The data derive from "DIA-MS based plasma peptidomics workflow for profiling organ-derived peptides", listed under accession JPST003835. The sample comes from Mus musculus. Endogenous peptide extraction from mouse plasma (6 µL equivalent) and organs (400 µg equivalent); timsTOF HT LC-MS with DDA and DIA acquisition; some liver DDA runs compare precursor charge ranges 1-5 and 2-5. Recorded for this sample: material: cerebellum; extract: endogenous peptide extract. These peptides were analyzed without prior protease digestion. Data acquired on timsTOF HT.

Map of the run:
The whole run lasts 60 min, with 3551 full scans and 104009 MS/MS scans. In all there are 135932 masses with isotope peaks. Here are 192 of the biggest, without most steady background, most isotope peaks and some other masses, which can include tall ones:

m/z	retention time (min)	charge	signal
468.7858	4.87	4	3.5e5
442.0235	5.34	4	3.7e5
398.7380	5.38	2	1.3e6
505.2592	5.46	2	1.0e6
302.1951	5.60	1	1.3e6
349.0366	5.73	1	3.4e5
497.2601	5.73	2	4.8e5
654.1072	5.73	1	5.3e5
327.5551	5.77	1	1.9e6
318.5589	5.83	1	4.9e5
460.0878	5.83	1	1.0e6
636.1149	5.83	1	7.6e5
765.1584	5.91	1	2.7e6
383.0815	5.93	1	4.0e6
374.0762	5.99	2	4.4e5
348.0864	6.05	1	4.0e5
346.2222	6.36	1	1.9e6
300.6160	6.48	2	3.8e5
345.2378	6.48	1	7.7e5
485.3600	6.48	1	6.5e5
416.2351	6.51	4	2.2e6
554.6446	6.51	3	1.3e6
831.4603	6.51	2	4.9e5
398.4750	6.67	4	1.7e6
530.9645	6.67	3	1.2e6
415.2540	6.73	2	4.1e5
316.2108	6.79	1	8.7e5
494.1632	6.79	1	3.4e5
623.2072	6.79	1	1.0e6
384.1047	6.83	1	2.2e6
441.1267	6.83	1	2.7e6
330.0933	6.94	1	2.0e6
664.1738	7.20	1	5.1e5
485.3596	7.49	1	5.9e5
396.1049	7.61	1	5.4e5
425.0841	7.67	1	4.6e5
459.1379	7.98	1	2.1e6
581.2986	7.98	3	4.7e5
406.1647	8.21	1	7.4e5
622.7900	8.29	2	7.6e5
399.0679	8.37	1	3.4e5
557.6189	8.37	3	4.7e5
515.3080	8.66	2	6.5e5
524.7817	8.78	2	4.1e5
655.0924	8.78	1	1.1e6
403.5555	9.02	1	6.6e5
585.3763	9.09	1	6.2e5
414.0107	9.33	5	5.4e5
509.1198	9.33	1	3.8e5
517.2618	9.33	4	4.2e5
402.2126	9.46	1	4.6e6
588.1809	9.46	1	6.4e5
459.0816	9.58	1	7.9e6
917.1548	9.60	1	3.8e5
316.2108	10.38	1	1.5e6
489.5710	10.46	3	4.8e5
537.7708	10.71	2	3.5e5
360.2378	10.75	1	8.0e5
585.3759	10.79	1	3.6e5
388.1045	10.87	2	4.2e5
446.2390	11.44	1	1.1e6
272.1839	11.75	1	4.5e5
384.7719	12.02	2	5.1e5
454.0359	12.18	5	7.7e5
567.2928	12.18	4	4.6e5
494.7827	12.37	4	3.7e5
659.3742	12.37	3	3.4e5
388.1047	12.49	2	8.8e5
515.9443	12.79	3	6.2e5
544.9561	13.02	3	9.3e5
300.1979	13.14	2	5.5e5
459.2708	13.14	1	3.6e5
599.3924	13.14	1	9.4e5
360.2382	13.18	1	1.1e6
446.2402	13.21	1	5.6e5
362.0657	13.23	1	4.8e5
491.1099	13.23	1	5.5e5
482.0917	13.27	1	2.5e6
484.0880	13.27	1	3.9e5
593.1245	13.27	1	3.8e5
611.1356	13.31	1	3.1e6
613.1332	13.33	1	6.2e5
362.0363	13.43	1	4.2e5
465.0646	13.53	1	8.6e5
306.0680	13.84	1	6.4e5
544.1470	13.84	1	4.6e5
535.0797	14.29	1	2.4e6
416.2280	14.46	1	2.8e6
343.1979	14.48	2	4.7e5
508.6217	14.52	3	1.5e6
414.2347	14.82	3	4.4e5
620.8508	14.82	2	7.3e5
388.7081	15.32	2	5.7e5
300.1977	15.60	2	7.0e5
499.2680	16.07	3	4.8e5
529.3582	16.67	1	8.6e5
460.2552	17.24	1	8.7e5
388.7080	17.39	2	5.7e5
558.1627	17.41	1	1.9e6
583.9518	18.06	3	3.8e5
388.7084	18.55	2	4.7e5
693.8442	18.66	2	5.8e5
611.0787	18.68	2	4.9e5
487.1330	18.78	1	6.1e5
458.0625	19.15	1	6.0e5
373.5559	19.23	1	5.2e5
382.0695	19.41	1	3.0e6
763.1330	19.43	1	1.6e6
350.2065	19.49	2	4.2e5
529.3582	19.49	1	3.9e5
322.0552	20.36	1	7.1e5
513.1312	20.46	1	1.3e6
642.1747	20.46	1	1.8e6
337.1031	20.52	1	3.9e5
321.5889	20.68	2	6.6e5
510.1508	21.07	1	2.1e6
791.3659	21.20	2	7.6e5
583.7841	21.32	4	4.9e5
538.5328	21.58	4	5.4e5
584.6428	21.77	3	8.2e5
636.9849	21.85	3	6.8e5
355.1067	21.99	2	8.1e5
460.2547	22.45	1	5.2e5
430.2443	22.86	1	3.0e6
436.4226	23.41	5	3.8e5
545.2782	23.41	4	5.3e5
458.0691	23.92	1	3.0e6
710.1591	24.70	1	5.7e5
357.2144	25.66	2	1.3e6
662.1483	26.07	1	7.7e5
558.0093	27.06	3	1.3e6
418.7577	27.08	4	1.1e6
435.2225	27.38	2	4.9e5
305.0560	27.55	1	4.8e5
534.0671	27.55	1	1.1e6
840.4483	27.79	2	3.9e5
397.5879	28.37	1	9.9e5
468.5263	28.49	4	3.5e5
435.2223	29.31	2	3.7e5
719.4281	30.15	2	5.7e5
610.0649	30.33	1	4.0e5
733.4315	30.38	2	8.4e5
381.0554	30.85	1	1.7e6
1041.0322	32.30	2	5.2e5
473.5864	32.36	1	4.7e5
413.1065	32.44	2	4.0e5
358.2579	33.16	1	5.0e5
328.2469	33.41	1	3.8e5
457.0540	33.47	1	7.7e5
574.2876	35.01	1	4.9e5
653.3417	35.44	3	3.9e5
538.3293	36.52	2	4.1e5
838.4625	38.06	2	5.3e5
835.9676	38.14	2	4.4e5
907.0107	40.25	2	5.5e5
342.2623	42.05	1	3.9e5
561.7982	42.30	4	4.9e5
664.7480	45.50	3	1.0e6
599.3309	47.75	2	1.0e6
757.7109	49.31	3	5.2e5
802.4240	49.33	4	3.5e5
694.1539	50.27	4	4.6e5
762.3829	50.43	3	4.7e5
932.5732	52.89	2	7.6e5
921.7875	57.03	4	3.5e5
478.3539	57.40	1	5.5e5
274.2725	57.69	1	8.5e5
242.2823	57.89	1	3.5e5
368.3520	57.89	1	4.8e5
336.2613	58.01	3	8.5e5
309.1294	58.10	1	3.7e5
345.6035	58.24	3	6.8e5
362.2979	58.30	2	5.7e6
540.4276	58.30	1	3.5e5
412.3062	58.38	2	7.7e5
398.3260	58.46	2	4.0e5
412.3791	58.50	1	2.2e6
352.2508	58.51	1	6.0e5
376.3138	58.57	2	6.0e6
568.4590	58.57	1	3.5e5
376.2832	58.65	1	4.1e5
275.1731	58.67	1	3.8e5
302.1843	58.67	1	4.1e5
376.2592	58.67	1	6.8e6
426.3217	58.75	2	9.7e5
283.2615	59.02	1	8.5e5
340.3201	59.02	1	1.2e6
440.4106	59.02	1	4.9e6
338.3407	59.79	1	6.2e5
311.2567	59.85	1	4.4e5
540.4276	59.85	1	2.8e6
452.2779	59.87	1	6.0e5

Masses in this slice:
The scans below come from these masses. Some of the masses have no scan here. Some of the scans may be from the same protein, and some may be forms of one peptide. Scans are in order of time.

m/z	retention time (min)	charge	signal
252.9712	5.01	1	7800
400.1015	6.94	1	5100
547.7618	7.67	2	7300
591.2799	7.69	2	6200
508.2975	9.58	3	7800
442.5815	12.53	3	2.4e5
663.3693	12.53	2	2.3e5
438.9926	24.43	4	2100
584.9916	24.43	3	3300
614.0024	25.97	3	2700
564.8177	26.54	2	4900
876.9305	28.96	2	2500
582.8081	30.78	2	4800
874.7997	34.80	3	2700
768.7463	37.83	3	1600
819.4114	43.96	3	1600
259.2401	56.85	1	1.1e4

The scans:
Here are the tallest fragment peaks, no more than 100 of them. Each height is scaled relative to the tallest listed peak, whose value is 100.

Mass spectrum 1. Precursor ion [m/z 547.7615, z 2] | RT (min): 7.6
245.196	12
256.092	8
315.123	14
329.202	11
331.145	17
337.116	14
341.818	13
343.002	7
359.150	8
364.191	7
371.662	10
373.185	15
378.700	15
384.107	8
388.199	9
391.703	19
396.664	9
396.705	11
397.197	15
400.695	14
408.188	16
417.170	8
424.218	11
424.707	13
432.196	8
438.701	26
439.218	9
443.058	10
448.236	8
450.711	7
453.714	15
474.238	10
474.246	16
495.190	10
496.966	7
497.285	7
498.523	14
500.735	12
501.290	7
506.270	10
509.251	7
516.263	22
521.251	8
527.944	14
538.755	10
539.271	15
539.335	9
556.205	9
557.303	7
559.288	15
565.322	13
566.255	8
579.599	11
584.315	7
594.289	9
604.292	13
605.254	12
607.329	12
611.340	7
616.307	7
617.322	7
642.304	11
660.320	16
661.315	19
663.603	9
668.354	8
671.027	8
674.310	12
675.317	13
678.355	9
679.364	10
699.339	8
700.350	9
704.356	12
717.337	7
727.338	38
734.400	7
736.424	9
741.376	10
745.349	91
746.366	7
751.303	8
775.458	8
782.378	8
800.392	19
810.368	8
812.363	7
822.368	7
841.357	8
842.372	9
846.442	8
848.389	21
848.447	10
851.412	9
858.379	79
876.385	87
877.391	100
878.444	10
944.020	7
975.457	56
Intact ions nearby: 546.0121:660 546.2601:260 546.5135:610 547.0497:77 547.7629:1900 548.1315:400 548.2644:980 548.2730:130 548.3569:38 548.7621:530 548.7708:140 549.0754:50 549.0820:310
Plausible peptides: {"ESGSGKGAAMVT": "probable, 90%"}
From: Hexokinase-1 (Hk1, P17710)
Peak annotations: 745.35 (b9); 876.39 (b10); 858.38 (b10-H2O); 975.46 (b11); 727.34 (b9-H2O); 438.70 (b10²⁺); 331.15 (internal GAAM); 373.19 (b9²⁺); 674.31 (b8); 538.76 (precursor-H2O²⁺); 878.44 (y10); 474.24 (y5-H2O); 256.09 (b3-H2O); 734.40 (y8)

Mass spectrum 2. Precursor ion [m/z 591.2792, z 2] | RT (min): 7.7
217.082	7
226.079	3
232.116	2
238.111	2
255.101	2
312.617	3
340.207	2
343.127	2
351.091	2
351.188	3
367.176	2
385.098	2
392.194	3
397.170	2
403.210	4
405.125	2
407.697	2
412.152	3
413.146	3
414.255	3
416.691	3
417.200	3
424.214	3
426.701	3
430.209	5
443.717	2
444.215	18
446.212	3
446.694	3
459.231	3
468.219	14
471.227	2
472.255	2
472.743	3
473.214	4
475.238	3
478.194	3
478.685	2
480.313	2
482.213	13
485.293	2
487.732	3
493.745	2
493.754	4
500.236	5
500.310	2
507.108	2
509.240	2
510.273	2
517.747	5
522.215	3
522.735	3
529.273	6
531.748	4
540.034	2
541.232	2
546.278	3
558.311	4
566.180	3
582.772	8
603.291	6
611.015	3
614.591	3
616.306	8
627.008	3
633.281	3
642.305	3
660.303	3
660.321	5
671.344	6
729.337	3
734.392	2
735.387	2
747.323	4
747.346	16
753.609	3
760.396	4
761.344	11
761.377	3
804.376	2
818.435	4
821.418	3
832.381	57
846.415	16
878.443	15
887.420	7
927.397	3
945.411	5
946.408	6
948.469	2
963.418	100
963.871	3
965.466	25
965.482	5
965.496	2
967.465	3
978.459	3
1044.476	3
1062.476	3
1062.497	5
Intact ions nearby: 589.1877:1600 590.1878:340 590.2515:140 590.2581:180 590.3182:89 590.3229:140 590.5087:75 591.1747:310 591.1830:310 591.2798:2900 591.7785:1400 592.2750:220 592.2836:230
Relative to scan 1, this peptide measures about 87.04 Da heavier. Recurring here: that scan's y8 and y10. Shifted by that mass, divided by the ion's charge: that scan's b8 to 761.34 (b9 here), b9 to 832.38 (b10 here), b10 to 963.42 (b11 here), b10²⁺ to 482.21 (b11²⁺ here), b11 to 1062.50 (b12 here).
Plausible peptides: {"SESGSGKGAAMVT": "secure, 99%"}
From: Hexokinase-1 (Hk1, P17710)
Peak annotations: 963.42 (b11); 832.38 (b10); 965.47 (y11); 878.44 (y10); 482.21 (b11²⁺); 761.34 (b9); 582.77 (precursor-NH3²⁺); 217.08 (b2); 946.41 (b11-NH3); 1062.50 (b12); 945.41 (b11-H2O); 473.21 (b11-H2O²⁺); 531.75 (b12²⁺); 821.42 (y9); 633.28 (b7); 522.74 (b12-H2O²⁺); 1044.48 (b12-H2O); 416.69 (b10²⁺); 343.13 (b4-H2O); 734.39 (y8)

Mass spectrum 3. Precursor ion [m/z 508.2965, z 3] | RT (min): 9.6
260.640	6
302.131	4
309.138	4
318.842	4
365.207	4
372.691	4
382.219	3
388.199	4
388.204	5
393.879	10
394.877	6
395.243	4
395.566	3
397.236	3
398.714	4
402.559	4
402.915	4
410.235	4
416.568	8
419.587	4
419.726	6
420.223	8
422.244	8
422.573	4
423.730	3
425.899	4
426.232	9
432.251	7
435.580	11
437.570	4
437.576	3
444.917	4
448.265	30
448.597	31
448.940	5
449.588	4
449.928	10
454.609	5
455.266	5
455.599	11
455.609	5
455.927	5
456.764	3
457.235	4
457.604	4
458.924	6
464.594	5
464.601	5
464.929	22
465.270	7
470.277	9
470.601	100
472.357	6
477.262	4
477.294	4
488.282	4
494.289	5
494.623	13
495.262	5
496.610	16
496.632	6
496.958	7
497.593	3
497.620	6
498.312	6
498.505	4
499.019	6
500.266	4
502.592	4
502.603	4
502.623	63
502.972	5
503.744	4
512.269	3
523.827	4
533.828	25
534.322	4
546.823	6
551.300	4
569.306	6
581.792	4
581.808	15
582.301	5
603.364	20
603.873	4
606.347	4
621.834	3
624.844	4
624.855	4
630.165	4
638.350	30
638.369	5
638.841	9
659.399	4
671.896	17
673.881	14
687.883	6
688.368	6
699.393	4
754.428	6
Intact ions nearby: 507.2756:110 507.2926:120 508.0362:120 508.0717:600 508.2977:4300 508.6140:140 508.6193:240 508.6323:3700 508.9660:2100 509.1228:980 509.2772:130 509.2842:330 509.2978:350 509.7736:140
Plausible peptides: {"YHRAPGRGQRLVL": "outside chance, 30%"}
From: Probable proline--tRNA ligase, mitochondrial (Pars2, Q8CFI5), if the peptide is right
Peak annotations: 502.62 (precursor-NH3³⁺); 638.35 (b11-NH3²⁺); 533.83 (y10²⁺); 603.36 (y11-NH3²⁺); 671.90 (y12-NH3²⁺); 581.81 (b10-NH3²⁺); 419.73 (b7²⁺); 498.31 (y9²⁺); 687.88 (b12-NH3²⁺); 365.21 (internal HRA); 457.24 (b3); 382.22 (internal RAPG); 512.27 (b9²⁺)

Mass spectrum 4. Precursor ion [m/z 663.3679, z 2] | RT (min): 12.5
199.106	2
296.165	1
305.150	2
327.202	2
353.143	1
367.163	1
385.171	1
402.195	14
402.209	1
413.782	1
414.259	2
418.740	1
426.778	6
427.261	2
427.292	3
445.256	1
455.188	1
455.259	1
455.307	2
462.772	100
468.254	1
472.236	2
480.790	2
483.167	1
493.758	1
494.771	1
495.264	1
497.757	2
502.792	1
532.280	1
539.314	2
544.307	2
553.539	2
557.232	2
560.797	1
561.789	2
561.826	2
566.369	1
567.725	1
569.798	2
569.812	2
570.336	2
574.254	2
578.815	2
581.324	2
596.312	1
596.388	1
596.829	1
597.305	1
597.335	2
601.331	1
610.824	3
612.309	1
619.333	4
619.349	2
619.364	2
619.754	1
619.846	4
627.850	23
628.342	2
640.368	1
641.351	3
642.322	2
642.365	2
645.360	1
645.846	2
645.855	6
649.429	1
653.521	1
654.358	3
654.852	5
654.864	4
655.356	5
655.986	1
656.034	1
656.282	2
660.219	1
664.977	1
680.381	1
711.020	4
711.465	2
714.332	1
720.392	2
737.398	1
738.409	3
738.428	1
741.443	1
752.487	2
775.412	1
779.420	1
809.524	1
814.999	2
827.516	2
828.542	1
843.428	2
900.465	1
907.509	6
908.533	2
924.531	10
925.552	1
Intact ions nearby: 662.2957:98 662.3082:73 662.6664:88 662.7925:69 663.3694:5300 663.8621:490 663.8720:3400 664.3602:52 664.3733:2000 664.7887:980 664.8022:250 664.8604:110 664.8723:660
Plausible peptides: {"AVGVRLRGDPTNA": "secure, 99%"}
From: Hexokinase-1 (Hk1, P17710)
Peak annotations: 462.77 (b9²⁺); 627.85 (y12²⁺); 402.20 (y4); 924.53 (b9); 907.51 (b9-NH3); 655.36 (precursor-NH3²⁺ isotope); 654.85 (precursor-NH3²⁺); 654.86 (precursor-H2O²⁺ isotope); 619.33 (y12-NH3²⁺); 654.36 (precursor-H2O²⁺); 327.20 (b4); 574.25 (y6); 752.49 (b7); 199.11 (internal PT); 569.80 (y11-NH3²⁺); 561.83 (b11²⁺); 305.15 (y3); 843.43 (y8); 596.39 (b6); 385.17 (y4-NH3); 809.52 (b8); 502.79 (b10-NH3²⁺)

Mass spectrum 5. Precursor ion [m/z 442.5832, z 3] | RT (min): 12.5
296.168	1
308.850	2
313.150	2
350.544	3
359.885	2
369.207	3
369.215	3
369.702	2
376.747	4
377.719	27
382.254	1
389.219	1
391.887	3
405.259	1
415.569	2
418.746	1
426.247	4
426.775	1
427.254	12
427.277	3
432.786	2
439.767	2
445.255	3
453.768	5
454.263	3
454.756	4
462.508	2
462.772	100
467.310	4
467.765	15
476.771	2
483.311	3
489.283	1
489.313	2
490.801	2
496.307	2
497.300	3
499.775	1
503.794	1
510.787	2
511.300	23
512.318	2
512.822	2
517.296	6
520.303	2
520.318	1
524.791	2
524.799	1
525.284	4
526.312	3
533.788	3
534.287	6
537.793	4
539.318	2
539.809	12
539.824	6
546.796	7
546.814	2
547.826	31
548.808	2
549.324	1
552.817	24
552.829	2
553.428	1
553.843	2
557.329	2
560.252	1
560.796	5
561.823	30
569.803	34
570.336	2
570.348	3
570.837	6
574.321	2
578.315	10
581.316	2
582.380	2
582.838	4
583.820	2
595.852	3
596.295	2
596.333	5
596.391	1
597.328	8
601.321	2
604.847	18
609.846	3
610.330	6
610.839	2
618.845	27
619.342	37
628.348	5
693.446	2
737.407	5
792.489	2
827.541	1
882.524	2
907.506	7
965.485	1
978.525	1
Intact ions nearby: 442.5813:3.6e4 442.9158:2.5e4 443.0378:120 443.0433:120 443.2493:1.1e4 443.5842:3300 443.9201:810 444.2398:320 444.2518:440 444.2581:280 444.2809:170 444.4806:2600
Same neutral mass as scan 4, in a different charge state and at about the same time. Shared peaks include scan 4's b6, b9²⁺ and b11²⁺.
Plausible peptides: {"AVGVRLRGDPTNA": "secure, 99%"}
From: Hexokinase-1 (Hk1, P17710)
Peak annotations: 462.77 (b9²⁺); 619.34 (y12-NH3²⁺); 569.80 (y11-NH3²⁺); 561.82 (b11²⁺); 618.85 (b12²⁺); 552.82 (b11-H2O²⁺); 511.30 (b10²⁺); 578.32 (y11²⁺); 907.51 (b9-NH3); 610.33 (b12-NH3²⁺); 453.77 (b9-H2O²⁺); 376.75 (b7²⁺); 609.85 (b12-H2O²⁺); 483.31 (b5); 454.26 (b9-NH3²⁺); 313.15 (internal PTN); 792.49 (b8-NH3); 596.39 (b6); 405.26 (b8²⁺)

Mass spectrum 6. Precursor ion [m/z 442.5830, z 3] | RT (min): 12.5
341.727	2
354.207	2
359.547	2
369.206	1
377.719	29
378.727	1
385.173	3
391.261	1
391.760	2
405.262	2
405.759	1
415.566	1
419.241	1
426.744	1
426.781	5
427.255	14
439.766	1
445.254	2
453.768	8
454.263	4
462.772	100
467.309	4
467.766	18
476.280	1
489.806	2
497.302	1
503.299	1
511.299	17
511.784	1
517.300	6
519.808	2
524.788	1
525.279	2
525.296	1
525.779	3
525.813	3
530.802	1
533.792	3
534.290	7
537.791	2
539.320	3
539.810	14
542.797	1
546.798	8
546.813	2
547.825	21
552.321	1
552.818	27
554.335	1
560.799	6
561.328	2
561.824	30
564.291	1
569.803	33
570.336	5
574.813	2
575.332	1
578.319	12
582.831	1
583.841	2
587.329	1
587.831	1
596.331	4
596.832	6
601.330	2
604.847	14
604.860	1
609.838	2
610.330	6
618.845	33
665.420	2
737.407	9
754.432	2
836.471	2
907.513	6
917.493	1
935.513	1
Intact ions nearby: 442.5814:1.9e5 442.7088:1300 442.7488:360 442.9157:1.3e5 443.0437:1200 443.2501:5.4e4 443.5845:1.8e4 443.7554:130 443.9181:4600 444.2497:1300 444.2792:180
The same precursor as scan 5 and at about the same time. The peaks in common include scan 5's b8²⁺, b9²⁺, b10²⁺, b11²⁺, b12²⁺ and y11²⁺.
Plausible peptides: {"AVGVRLRGDPTNA": "secure, 98%"}
From: Hexokinase-1 (Hk1, P17710)
Peak annotations: 462.77 (b9²⁺); 618.85 (b12²⁺); 569.80 (y11-NH3²⁺); 561.82 (b11²⁺); 552.82 (b11-H2O²⁺); 511.30 (b10²⁺); 578.32 (y11²⁺); 453.77 (b9-H2O²⁺); 907.51 (b9-NH3); 610.33 (b12-NH3²⁺); 454.26 (b9-NH3²⁺); 385.17 (y4-NH3); 609.84 (b12-H2O²⁺); 405.26 (b8²⁺)

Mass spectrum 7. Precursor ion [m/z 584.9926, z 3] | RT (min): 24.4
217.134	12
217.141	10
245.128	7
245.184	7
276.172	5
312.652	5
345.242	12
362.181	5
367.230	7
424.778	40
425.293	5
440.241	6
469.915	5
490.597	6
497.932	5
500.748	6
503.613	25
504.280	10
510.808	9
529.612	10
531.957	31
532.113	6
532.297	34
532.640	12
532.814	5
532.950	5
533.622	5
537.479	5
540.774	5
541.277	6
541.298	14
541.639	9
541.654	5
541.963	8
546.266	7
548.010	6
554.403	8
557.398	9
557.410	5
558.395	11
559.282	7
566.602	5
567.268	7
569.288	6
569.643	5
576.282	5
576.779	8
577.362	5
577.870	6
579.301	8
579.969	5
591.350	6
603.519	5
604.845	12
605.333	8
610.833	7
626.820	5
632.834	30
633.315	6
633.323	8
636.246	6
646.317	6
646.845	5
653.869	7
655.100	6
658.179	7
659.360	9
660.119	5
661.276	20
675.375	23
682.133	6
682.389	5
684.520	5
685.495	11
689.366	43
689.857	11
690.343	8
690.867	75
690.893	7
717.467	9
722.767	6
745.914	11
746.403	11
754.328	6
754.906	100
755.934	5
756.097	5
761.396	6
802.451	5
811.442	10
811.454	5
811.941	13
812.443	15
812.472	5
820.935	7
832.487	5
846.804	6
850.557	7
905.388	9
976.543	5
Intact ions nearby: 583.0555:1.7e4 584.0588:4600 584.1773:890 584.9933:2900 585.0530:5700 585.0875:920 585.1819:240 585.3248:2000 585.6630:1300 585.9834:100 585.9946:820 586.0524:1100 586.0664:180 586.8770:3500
Plausible peptides: {"MIKGDTSGDYKKALLL": "secure, 99%"}
From: Annexin A5 (Anxa5, P48036)
Peak annotations: 754.91 (b14²⁺); 690.87 (y13²⁺); 424.78 (y7²⁺); 503.61 (y14³⁺); 812.44 (b15²⁺ 2nd isotope); 811.94 (b15²⁺ isotope); 217.13 (a2); 604.85 (y11²⁺); 685.50 (y6); 746.40 (y14-NH3²⁺); 745.91 (y14-H2O²⁺); 811.44 (b15²⁺); 510.81 (y9²⁺); 557.40 (y5); 905.39 (b9); 579.30 (precursor-NH3³⁺); 245.18 (y2); 245.13 (b2); 646.32 (b6); 802.45 (y15-H2O²⁺); 811.45 (y15²⁺)

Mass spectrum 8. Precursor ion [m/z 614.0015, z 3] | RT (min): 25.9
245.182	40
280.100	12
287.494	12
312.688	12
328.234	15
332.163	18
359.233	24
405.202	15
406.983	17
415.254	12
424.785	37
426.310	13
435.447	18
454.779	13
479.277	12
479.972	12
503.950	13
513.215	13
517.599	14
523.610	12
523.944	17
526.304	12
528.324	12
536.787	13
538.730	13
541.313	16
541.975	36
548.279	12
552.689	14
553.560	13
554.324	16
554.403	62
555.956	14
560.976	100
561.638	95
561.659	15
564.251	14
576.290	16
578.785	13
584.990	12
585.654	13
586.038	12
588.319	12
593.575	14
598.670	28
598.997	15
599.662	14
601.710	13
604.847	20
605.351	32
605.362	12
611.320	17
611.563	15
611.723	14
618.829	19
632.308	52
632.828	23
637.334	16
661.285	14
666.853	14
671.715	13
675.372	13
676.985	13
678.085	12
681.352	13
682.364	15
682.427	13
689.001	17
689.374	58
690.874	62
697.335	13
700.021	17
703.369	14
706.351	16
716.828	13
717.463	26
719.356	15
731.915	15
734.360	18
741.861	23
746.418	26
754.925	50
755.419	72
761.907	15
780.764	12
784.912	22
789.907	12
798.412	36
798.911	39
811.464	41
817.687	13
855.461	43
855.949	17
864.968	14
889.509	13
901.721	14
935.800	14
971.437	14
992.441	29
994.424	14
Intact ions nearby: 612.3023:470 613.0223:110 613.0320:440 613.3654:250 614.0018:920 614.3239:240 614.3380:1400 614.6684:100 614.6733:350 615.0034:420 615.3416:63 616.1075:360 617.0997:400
Relative to scan 7, this peptide measures about 87.03 Da heavier. Recurring here: scan 7's y2, y7²⁺, y11²⁺, y13²⁺ and y15²⁺. Shifted by that mass, divided by the ion's charge: scan 7's b2 to 332.16 (b3 here), b14²⁺ to 798.41 (b15²⁺ here), y9²⁺ to 554.32 (y10²⁺ here).
Plausible peptides: {"SMIKGDTSGDYKKALLL": "secure, 99%"}
From: Annexin A5 (Anxa5, P48036)
Peak annotations: 690.87 (y13²⁺); 632.31 (b6); 754.93 (y14²⁺); 811.46 (y15²⁺); 245.18 (y2); 798.91 (b15²⁺ isotope); 424.79 (y7²⁺); 798.41 (b15²⁺); 992.44 (b10); 746.42 (y14-NH3²⁺); 741.86 (b14²⁺); 604.85 (y11²⁺); 332.16 (b3); 541.31 (y15³⁺); 706.35 (b13²⁺); 554.32 (y10²⁺); 328.23 (internal KKA); 682.36 (y13-NH3²⁺); 697.34 (b13-H2O²⁺); 426.31 (internal KALL); 584.99 (y16³⁺); 789.91 (b15-NH3²⁺)

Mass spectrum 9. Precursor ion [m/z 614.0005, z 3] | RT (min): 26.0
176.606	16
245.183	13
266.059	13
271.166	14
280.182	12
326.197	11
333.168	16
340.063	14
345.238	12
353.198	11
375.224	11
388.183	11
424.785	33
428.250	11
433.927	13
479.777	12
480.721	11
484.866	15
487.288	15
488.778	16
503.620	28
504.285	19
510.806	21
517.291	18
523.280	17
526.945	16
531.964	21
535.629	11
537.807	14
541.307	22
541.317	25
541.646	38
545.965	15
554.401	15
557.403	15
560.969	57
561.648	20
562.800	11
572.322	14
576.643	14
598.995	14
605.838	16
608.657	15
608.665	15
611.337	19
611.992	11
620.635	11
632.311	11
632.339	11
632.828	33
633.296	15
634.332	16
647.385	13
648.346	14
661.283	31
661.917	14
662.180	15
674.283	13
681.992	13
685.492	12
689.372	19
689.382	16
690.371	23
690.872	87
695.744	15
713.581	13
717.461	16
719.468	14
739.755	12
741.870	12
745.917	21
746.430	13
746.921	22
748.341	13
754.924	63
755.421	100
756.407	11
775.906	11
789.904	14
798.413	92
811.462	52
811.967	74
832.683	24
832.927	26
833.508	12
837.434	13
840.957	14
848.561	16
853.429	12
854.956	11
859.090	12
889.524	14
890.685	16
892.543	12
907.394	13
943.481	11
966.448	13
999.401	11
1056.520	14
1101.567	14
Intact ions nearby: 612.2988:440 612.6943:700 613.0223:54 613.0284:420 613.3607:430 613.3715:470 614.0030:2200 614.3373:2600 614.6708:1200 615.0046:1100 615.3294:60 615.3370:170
Same precursor as scan 8 and at about the same time. Recurring here: scan 8's b14²⁺, b15²⁺, y2, y7²⁺, y13²⁺, y14²⁺, y15²⁺ and y15³⁺.
Plausible peptides: {"SMIKGDTSGDYKKALLL": "secure, 99%"}
From: Annexin A5 (Anxa5, P48036)
Peak annotations: 755.42 (y14²⁺ isotope); 798.41 (b15²⁺); 690.87 (y13²⁺); 811.97 (y15²⁺ isotope); 754.92 (y14²⁺); 811.46 (y15²⁺); 541.65 (y15³⁺ isotope); 424.79 (y7²⁺); 541.31 (y15³⁺); 510.81 (y9²⁺); 745.92 (y14-H2O²⁺); 848.56 (y7); 557.40 (y5); 633.30 (b12-H2O²⁺); 789.90 (b15-NH3²⁺); 245.18 (y2); 741.87 (b14²⁺); 685.49 (y6); 632.31 (b6); 854.96 (b16²⁺)

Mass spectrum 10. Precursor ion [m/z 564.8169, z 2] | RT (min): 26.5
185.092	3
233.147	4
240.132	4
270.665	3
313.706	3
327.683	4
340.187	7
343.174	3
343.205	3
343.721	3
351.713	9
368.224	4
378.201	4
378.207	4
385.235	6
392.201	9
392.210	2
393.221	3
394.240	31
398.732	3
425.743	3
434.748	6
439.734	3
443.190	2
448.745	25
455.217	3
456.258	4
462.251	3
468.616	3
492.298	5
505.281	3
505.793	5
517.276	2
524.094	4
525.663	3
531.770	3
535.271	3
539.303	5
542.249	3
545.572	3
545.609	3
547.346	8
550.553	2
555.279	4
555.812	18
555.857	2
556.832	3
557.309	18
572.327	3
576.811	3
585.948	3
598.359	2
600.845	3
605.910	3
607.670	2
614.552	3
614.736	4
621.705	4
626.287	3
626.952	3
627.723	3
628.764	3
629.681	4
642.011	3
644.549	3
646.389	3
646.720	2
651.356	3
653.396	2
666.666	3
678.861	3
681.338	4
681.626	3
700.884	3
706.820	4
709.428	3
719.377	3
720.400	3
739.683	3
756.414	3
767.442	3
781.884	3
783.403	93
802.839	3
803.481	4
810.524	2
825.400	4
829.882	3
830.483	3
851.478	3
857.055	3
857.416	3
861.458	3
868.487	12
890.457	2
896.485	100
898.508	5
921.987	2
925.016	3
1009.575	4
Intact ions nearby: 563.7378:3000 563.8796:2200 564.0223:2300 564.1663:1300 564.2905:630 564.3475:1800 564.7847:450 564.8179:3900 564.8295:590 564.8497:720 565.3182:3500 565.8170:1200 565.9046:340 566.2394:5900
Plausible peptides: {"EGRITPELLT": "probable, 95%"}
From: Hexokinase-1 (Hk1, P17710)
Peak annotations: 896.49 (b8); 783.40 (b7); 448.75 (b8²⁺); 555.81 (precursor-H2O²⁺); 557.31 (b5); 868.49 (a8); 392.20 (b7²⁺); 340.19 (internal PEL); 539.30 (b5-H2O); 233.15 (y2); 456.26 (b4); 327.68 (b6²⁺); 1009.58 (b9); 505.28 (b9²⁺); 439.73 (b8-H2O²⁺); 343.17 (b3); 572.33 (y5)

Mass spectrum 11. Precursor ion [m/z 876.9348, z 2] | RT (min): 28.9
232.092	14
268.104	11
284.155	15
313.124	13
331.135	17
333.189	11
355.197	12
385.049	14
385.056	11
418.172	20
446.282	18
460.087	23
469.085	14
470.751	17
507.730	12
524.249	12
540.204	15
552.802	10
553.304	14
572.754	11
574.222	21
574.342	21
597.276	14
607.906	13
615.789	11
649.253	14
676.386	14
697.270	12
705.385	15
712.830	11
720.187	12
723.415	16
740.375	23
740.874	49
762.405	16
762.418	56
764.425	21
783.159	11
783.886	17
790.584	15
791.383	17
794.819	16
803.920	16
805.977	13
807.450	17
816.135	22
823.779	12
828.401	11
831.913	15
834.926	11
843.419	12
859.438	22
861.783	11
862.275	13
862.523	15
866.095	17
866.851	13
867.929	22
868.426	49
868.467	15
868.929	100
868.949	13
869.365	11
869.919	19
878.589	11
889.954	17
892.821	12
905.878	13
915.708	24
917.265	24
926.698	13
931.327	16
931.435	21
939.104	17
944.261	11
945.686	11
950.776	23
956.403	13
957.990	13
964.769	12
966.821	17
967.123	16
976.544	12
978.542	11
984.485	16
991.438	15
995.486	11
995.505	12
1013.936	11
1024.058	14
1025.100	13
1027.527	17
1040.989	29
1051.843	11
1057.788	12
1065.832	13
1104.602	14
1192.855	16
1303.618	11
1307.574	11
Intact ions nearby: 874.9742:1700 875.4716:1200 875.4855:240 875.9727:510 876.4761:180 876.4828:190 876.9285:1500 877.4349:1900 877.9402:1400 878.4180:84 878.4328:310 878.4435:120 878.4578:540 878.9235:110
Plausible peptides: {"WSGSSSGQTLSTQLWK": "secure, 99%"}
From: Stromal membrane-associated protein 1 (Smap1, Q91VZ6)
Peak annotations: 868.93 (precursor-NH3²⁺ isotope); 762.42 (y6); 868.43 (precursor-NH3²⁺); 740.38 (y14²⁺); 867.93 (precursor-H2O²⁺); 574.22 (b6-H2O); 574.34 (y4); 418.17 (b4); 446.28 (y3); 783.89 (y15²⁺); 331.14 (b3); 991.44 (b10); 649.25 (b7); 553.30 (y9²⁺ isotope); 1104.60 (y9); 232.09 (internal SGS); 313.12 (b3-H2O); 976.54 (y8); 1307.57 (b13); 333.19 (y2); 552.80 (y9²⁺)

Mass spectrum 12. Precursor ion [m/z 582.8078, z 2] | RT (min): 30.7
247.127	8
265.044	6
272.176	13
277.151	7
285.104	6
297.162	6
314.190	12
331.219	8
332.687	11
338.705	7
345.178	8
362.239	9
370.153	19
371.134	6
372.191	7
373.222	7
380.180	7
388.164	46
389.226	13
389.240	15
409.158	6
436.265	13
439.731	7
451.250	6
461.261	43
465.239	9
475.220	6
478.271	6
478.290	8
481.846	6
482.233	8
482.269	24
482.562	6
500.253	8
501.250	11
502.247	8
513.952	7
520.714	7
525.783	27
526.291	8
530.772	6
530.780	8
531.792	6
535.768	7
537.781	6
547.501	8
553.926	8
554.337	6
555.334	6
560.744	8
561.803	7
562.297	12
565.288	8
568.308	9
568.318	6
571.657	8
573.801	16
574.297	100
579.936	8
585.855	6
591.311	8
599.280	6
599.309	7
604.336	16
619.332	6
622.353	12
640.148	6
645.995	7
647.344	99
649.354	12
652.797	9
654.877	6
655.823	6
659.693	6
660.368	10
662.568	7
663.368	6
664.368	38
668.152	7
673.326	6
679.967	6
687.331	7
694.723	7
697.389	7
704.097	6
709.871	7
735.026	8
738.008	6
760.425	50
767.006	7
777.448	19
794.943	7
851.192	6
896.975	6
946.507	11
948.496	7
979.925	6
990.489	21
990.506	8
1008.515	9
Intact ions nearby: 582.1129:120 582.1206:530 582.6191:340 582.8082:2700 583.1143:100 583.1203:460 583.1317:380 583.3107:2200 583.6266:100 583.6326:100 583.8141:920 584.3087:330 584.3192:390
Plausible peptides: {"NSWLWFRR": "secure, 98%"}
From: Mitochondrial fission factor (Mff, Q6PCP5)
Peak annotations: 574.30 (precursor-NH3²⁺); 647.34 (y4-NH3); 760.43 (y5-NH3); 388.16 (b3); 461.26 (y3-NH3); 664.37 (y4); 525.78 (y7²⁺); 482.27 (y6²⁺); 990.49 (b7); 370.15 (b3-H2O); 777.45 (y5); 573.80 (precursor-H2O²⁺); 389.23 (y5²⁺); 314.19 (y2-NH3); 501.25 (b4); 946.51 (y6-NH3); 332.69 (y4²⁺); 478.29 (y3); 331.22 (y2); 687.33 (b5); 371.13 (b3-NH3)

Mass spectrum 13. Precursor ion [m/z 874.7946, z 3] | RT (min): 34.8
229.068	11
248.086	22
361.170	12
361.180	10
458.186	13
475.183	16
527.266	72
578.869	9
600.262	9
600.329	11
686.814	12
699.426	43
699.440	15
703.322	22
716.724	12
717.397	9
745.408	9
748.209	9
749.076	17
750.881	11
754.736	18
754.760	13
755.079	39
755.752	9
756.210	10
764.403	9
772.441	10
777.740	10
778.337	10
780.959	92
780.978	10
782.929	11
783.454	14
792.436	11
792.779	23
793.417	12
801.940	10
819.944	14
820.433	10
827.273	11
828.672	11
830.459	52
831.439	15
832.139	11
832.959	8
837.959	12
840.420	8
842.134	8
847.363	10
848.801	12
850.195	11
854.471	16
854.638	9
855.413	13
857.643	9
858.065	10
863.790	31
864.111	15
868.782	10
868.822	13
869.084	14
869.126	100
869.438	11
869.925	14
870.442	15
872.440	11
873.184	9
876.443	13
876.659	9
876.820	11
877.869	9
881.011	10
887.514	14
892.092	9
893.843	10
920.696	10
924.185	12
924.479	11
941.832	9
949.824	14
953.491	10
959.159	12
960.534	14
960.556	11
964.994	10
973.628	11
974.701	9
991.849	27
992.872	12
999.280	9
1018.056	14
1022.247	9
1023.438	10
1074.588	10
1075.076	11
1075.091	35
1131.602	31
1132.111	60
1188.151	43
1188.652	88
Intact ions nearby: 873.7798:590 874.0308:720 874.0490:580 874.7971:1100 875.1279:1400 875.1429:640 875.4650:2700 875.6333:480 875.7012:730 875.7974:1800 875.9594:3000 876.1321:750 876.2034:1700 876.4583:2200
Plausible peptides: {"KLAVTRGVTTKELYPDFDLNLND": "probable, 90%"}
From: DNA repair protein SWI5 homolog (Swi5, Q8K3D3)
Peak annotations: 869.13 (precursor-NH3³⁺); 780.96 (b14²⁺); 1188.65 (b21²⁺ isotope); 1132.11 (b20²⁺ isotope); 699.43 (b13²⁺); 1188.15 (b21²⁺); 1131.60 (b20²⁺); 248.09 (y2); 703.32 (y6); 475.18 (internal PDFD); 960.53 (b17²⁺); 1018.06 (b18²⁺); 458.19 (y4-NH3); 361.17 (y3); 772.44 (b14-NH3²⁺); 868.78 (precursor-H2O³⁺); 1074.59 (b19²⁺)

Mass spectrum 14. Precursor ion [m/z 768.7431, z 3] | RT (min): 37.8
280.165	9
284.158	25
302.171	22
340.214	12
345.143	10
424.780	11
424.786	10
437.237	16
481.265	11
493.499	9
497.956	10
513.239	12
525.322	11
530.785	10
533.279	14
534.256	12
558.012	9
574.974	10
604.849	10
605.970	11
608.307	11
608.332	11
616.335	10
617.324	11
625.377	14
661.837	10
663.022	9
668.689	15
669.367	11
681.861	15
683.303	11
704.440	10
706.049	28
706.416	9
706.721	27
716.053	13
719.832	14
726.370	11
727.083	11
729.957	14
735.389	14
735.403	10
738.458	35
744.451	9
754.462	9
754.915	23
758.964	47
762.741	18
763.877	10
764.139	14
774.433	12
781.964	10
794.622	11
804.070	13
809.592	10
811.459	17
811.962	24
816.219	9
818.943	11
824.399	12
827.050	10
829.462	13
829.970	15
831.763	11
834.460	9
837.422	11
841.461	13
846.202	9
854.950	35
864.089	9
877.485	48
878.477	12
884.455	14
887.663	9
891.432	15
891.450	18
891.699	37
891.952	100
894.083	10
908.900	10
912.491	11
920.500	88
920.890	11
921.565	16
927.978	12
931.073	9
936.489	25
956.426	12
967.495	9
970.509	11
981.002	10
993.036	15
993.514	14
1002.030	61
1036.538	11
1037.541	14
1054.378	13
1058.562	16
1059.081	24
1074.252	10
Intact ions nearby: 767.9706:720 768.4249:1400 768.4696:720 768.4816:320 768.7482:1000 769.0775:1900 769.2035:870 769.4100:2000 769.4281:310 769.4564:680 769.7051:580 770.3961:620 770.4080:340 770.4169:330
Against scan 8, the neutral mass is about 464.22 Da heavier. Shared peaks include scan 8's y7²⁺, y11²⁺, y14²⁺ and y15²⁺.
Plausible peptides: {"TSLYSMIKGDTSGDYKKALLL": "probable, 90%"}
From: Annexin A5 (Anxa5, P48036)
Peak annotations: 920.50 (y17²⁺); 1002.03 (y18²⁺); 706.05 (y19³⁺); 284.16 (b3-H2O); 811.96 (y15²⁺ isotope); 754.92 (y14²⁺); 302.17 (b3); 762.74 (precursor-H2O³⁺); 811.46 (y15²⁺); 1058.56 (y19²⁺); 993.04 (y18-H2O²⁺); 681.86 (y13-H2O²⁺); 719.83 (b14-H2O²⁺); 993.51 (y18-NH3²⁺); 534.26 (b5-H2O); 683.30 (b6); 604.85 (y11²⁺); 424.79 (y7²⁺)

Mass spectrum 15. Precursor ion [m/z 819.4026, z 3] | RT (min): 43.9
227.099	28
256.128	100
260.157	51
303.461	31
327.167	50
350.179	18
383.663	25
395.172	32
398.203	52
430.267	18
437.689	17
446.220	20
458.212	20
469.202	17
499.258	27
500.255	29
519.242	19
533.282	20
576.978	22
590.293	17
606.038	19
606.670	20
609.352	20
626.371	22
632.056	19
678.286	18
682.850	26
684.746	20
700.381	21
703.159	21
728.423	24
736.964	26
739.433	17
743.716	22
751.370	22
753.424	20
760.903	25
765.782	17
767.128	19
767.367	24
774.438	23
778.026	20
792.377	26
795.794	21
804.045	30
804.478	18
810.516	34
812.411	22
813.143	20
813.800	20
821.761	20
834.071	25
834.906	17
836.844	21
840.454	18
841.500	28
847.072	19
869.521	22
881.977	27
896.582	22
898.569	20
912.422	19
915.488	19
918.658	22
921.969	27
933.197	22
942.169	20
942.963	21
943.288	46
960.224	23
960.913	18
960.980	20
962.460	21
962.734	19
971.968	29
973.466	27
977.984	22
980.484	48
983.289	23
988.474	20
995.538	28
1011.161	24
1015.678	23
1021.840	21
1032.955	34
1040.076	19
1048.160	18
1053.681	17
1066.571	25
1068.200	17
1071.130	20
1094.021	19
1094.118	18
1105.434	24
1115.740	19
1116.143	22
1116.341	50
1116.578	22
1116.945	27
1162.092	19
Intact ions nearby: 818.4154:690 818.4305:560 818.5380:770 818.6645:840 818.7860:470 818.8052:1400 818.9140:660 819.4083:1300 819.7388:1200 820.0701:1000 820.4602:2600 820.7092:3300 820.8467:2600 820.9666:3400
Plausible peptides: {"[+42.0106]-AAAAATPRLEAPEPMPSYAQMLQ": "probable, 90%"}
From: Ceramide synthase 1 (Cers1, P27545)
Peak annotations: 256.13 (b3); 398.20 (b5); 260.16 (y2); 327.17 (b4); 499.26 (b6); 751.37 (b15-H2O²⁺); 533.28 (b11²⁺); 960.98 (b19-NH3²⁺); 590.29 (y5)

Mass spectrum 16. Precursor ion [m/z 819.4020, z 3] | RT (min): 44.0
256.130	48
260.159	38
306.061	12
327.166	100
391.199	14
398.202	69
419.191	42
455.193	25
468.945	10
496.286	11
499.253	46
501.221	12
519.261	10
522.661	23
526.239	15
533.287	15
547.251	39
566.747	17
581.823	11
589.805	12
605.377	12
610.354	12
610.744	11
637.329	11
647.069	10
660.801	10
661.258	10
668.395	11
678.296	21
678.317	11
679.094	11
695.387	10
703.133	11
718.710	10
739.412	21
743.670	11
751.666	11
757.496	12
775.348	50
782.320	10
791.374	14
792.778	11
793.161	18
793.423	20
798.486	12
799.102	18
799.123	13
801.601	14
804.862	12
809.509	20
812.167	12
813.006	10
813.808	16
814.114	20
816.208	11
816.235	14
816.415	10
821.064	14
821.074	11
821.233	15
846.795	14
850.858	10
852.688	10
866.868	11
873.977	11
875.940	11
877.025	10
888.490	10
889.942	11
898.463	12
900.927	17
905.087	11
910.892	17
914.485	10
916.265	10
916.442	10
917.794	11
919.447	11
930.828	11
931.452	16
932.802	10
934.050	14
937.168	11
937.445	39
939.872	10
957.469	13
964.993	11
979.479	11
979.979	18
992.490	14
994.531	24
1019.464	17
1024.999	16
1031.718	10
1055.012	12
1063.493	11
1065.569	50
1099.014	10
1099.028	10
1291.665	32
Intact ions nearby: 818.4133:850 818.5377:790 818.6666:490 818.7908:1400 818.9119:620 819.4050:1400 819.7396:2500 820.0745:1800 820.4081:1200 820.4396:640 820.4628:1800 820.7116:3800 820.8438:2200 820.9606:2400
The same precursor as scan 15 and at about the same time. The peaks in common include scan 15's b3, b4, b5, b6, b11²⁺ and y2.
Plausible peptides: {"[+42.0106]-AAAAATPRLEAPEPMPSYAQMLQ": "secure, 99%"}
From: Ceramide synthase 1 (Cers1, P27545)
Peak annotations: 327.17 (b4); 398.20 (b5); 1065.57 (b11); 256.13 (b3); 499.25 (b6); 419.19 (internal PSYA); 547.25 (internal PSYAQ); 937.45 (y8); 260.16 (y2); 1291.67 (b13); 455.19 (internal PEPM); 994.53 (b10); 678.30 (internal PSYAQM); 979.98 (y17²⁺ isotope); 1025.00 (b20-NH3²⁺); 533.29 (b11²⁺); 391.20 (y3); 496.29 (internal PRLE); 919.45 (y8-H2O); 979.48 (y17²⁺); 637.33 (b13-H2O²⁺); 581.82 (b12²⁺); 519.26 (y4); 1099.03 (b21²⁺)

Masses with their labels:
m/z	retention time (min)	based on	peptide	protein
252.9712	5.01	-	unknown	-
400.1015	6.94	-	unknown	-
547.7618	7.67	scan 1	ESGSGKGAAMVT	Hk1
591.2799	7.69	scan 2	SESGSGKGAAMVT	Hk1
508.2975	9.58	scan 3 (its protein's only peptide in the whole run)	YHRAPGRGQRLVL (only a guess)	Pars2, if the peptide is right (rests on one peptide)
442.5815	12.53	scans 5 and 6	AVGVRLRGDPTNA	Hk1
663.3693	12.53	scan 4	AVGVRLRGDPTNA	Hk1
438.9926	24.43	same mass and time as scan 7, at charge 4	MIKGDTSGDYKKALLL	Anxa5
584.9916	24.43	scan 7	MIKGDTSGDYKKALLL	Anxa5
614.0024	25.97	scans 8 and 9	SMIKGDTSGDYKKALLL	Anxa5
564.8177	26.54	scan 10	EGRITPELLT	Hk1
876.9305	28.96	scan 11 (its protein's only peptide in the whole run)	WSGSSSGQTLSTQLWK	Smap1 (rests on one peptide)
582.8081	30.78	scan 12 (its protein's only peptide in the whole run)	NSWLWFRR	Mff (rests on one peptide)
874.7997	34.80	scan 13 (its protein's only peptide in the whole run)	KLAVTRGVTTKELYPDFDLNLND	Swi5 (rests on one peptide)
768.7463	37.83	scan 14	TSLYSMIKGDTSGDYKKALLL	Anxa5
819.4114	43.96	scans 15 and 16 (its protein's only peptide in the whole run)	[+42.0106]-AAAAATPRLEAPEPMPSYAQMLQ	Cers1 (rests on one peptide)
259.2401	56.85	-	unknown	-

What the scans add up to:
- Scans 1, 2, 4, 5, 6 and 10: 4 peptides of Hexokinase-1 (Hk1, P17710). These scans cover residues 377-386, 501-513 and 962-974 of its 974 residues.
- Scans 7, 8, 9 and 14: 3 peptides of Annexin A5 (Anxa5, P48036). These scans cover residues 292-312 of its 319 residues.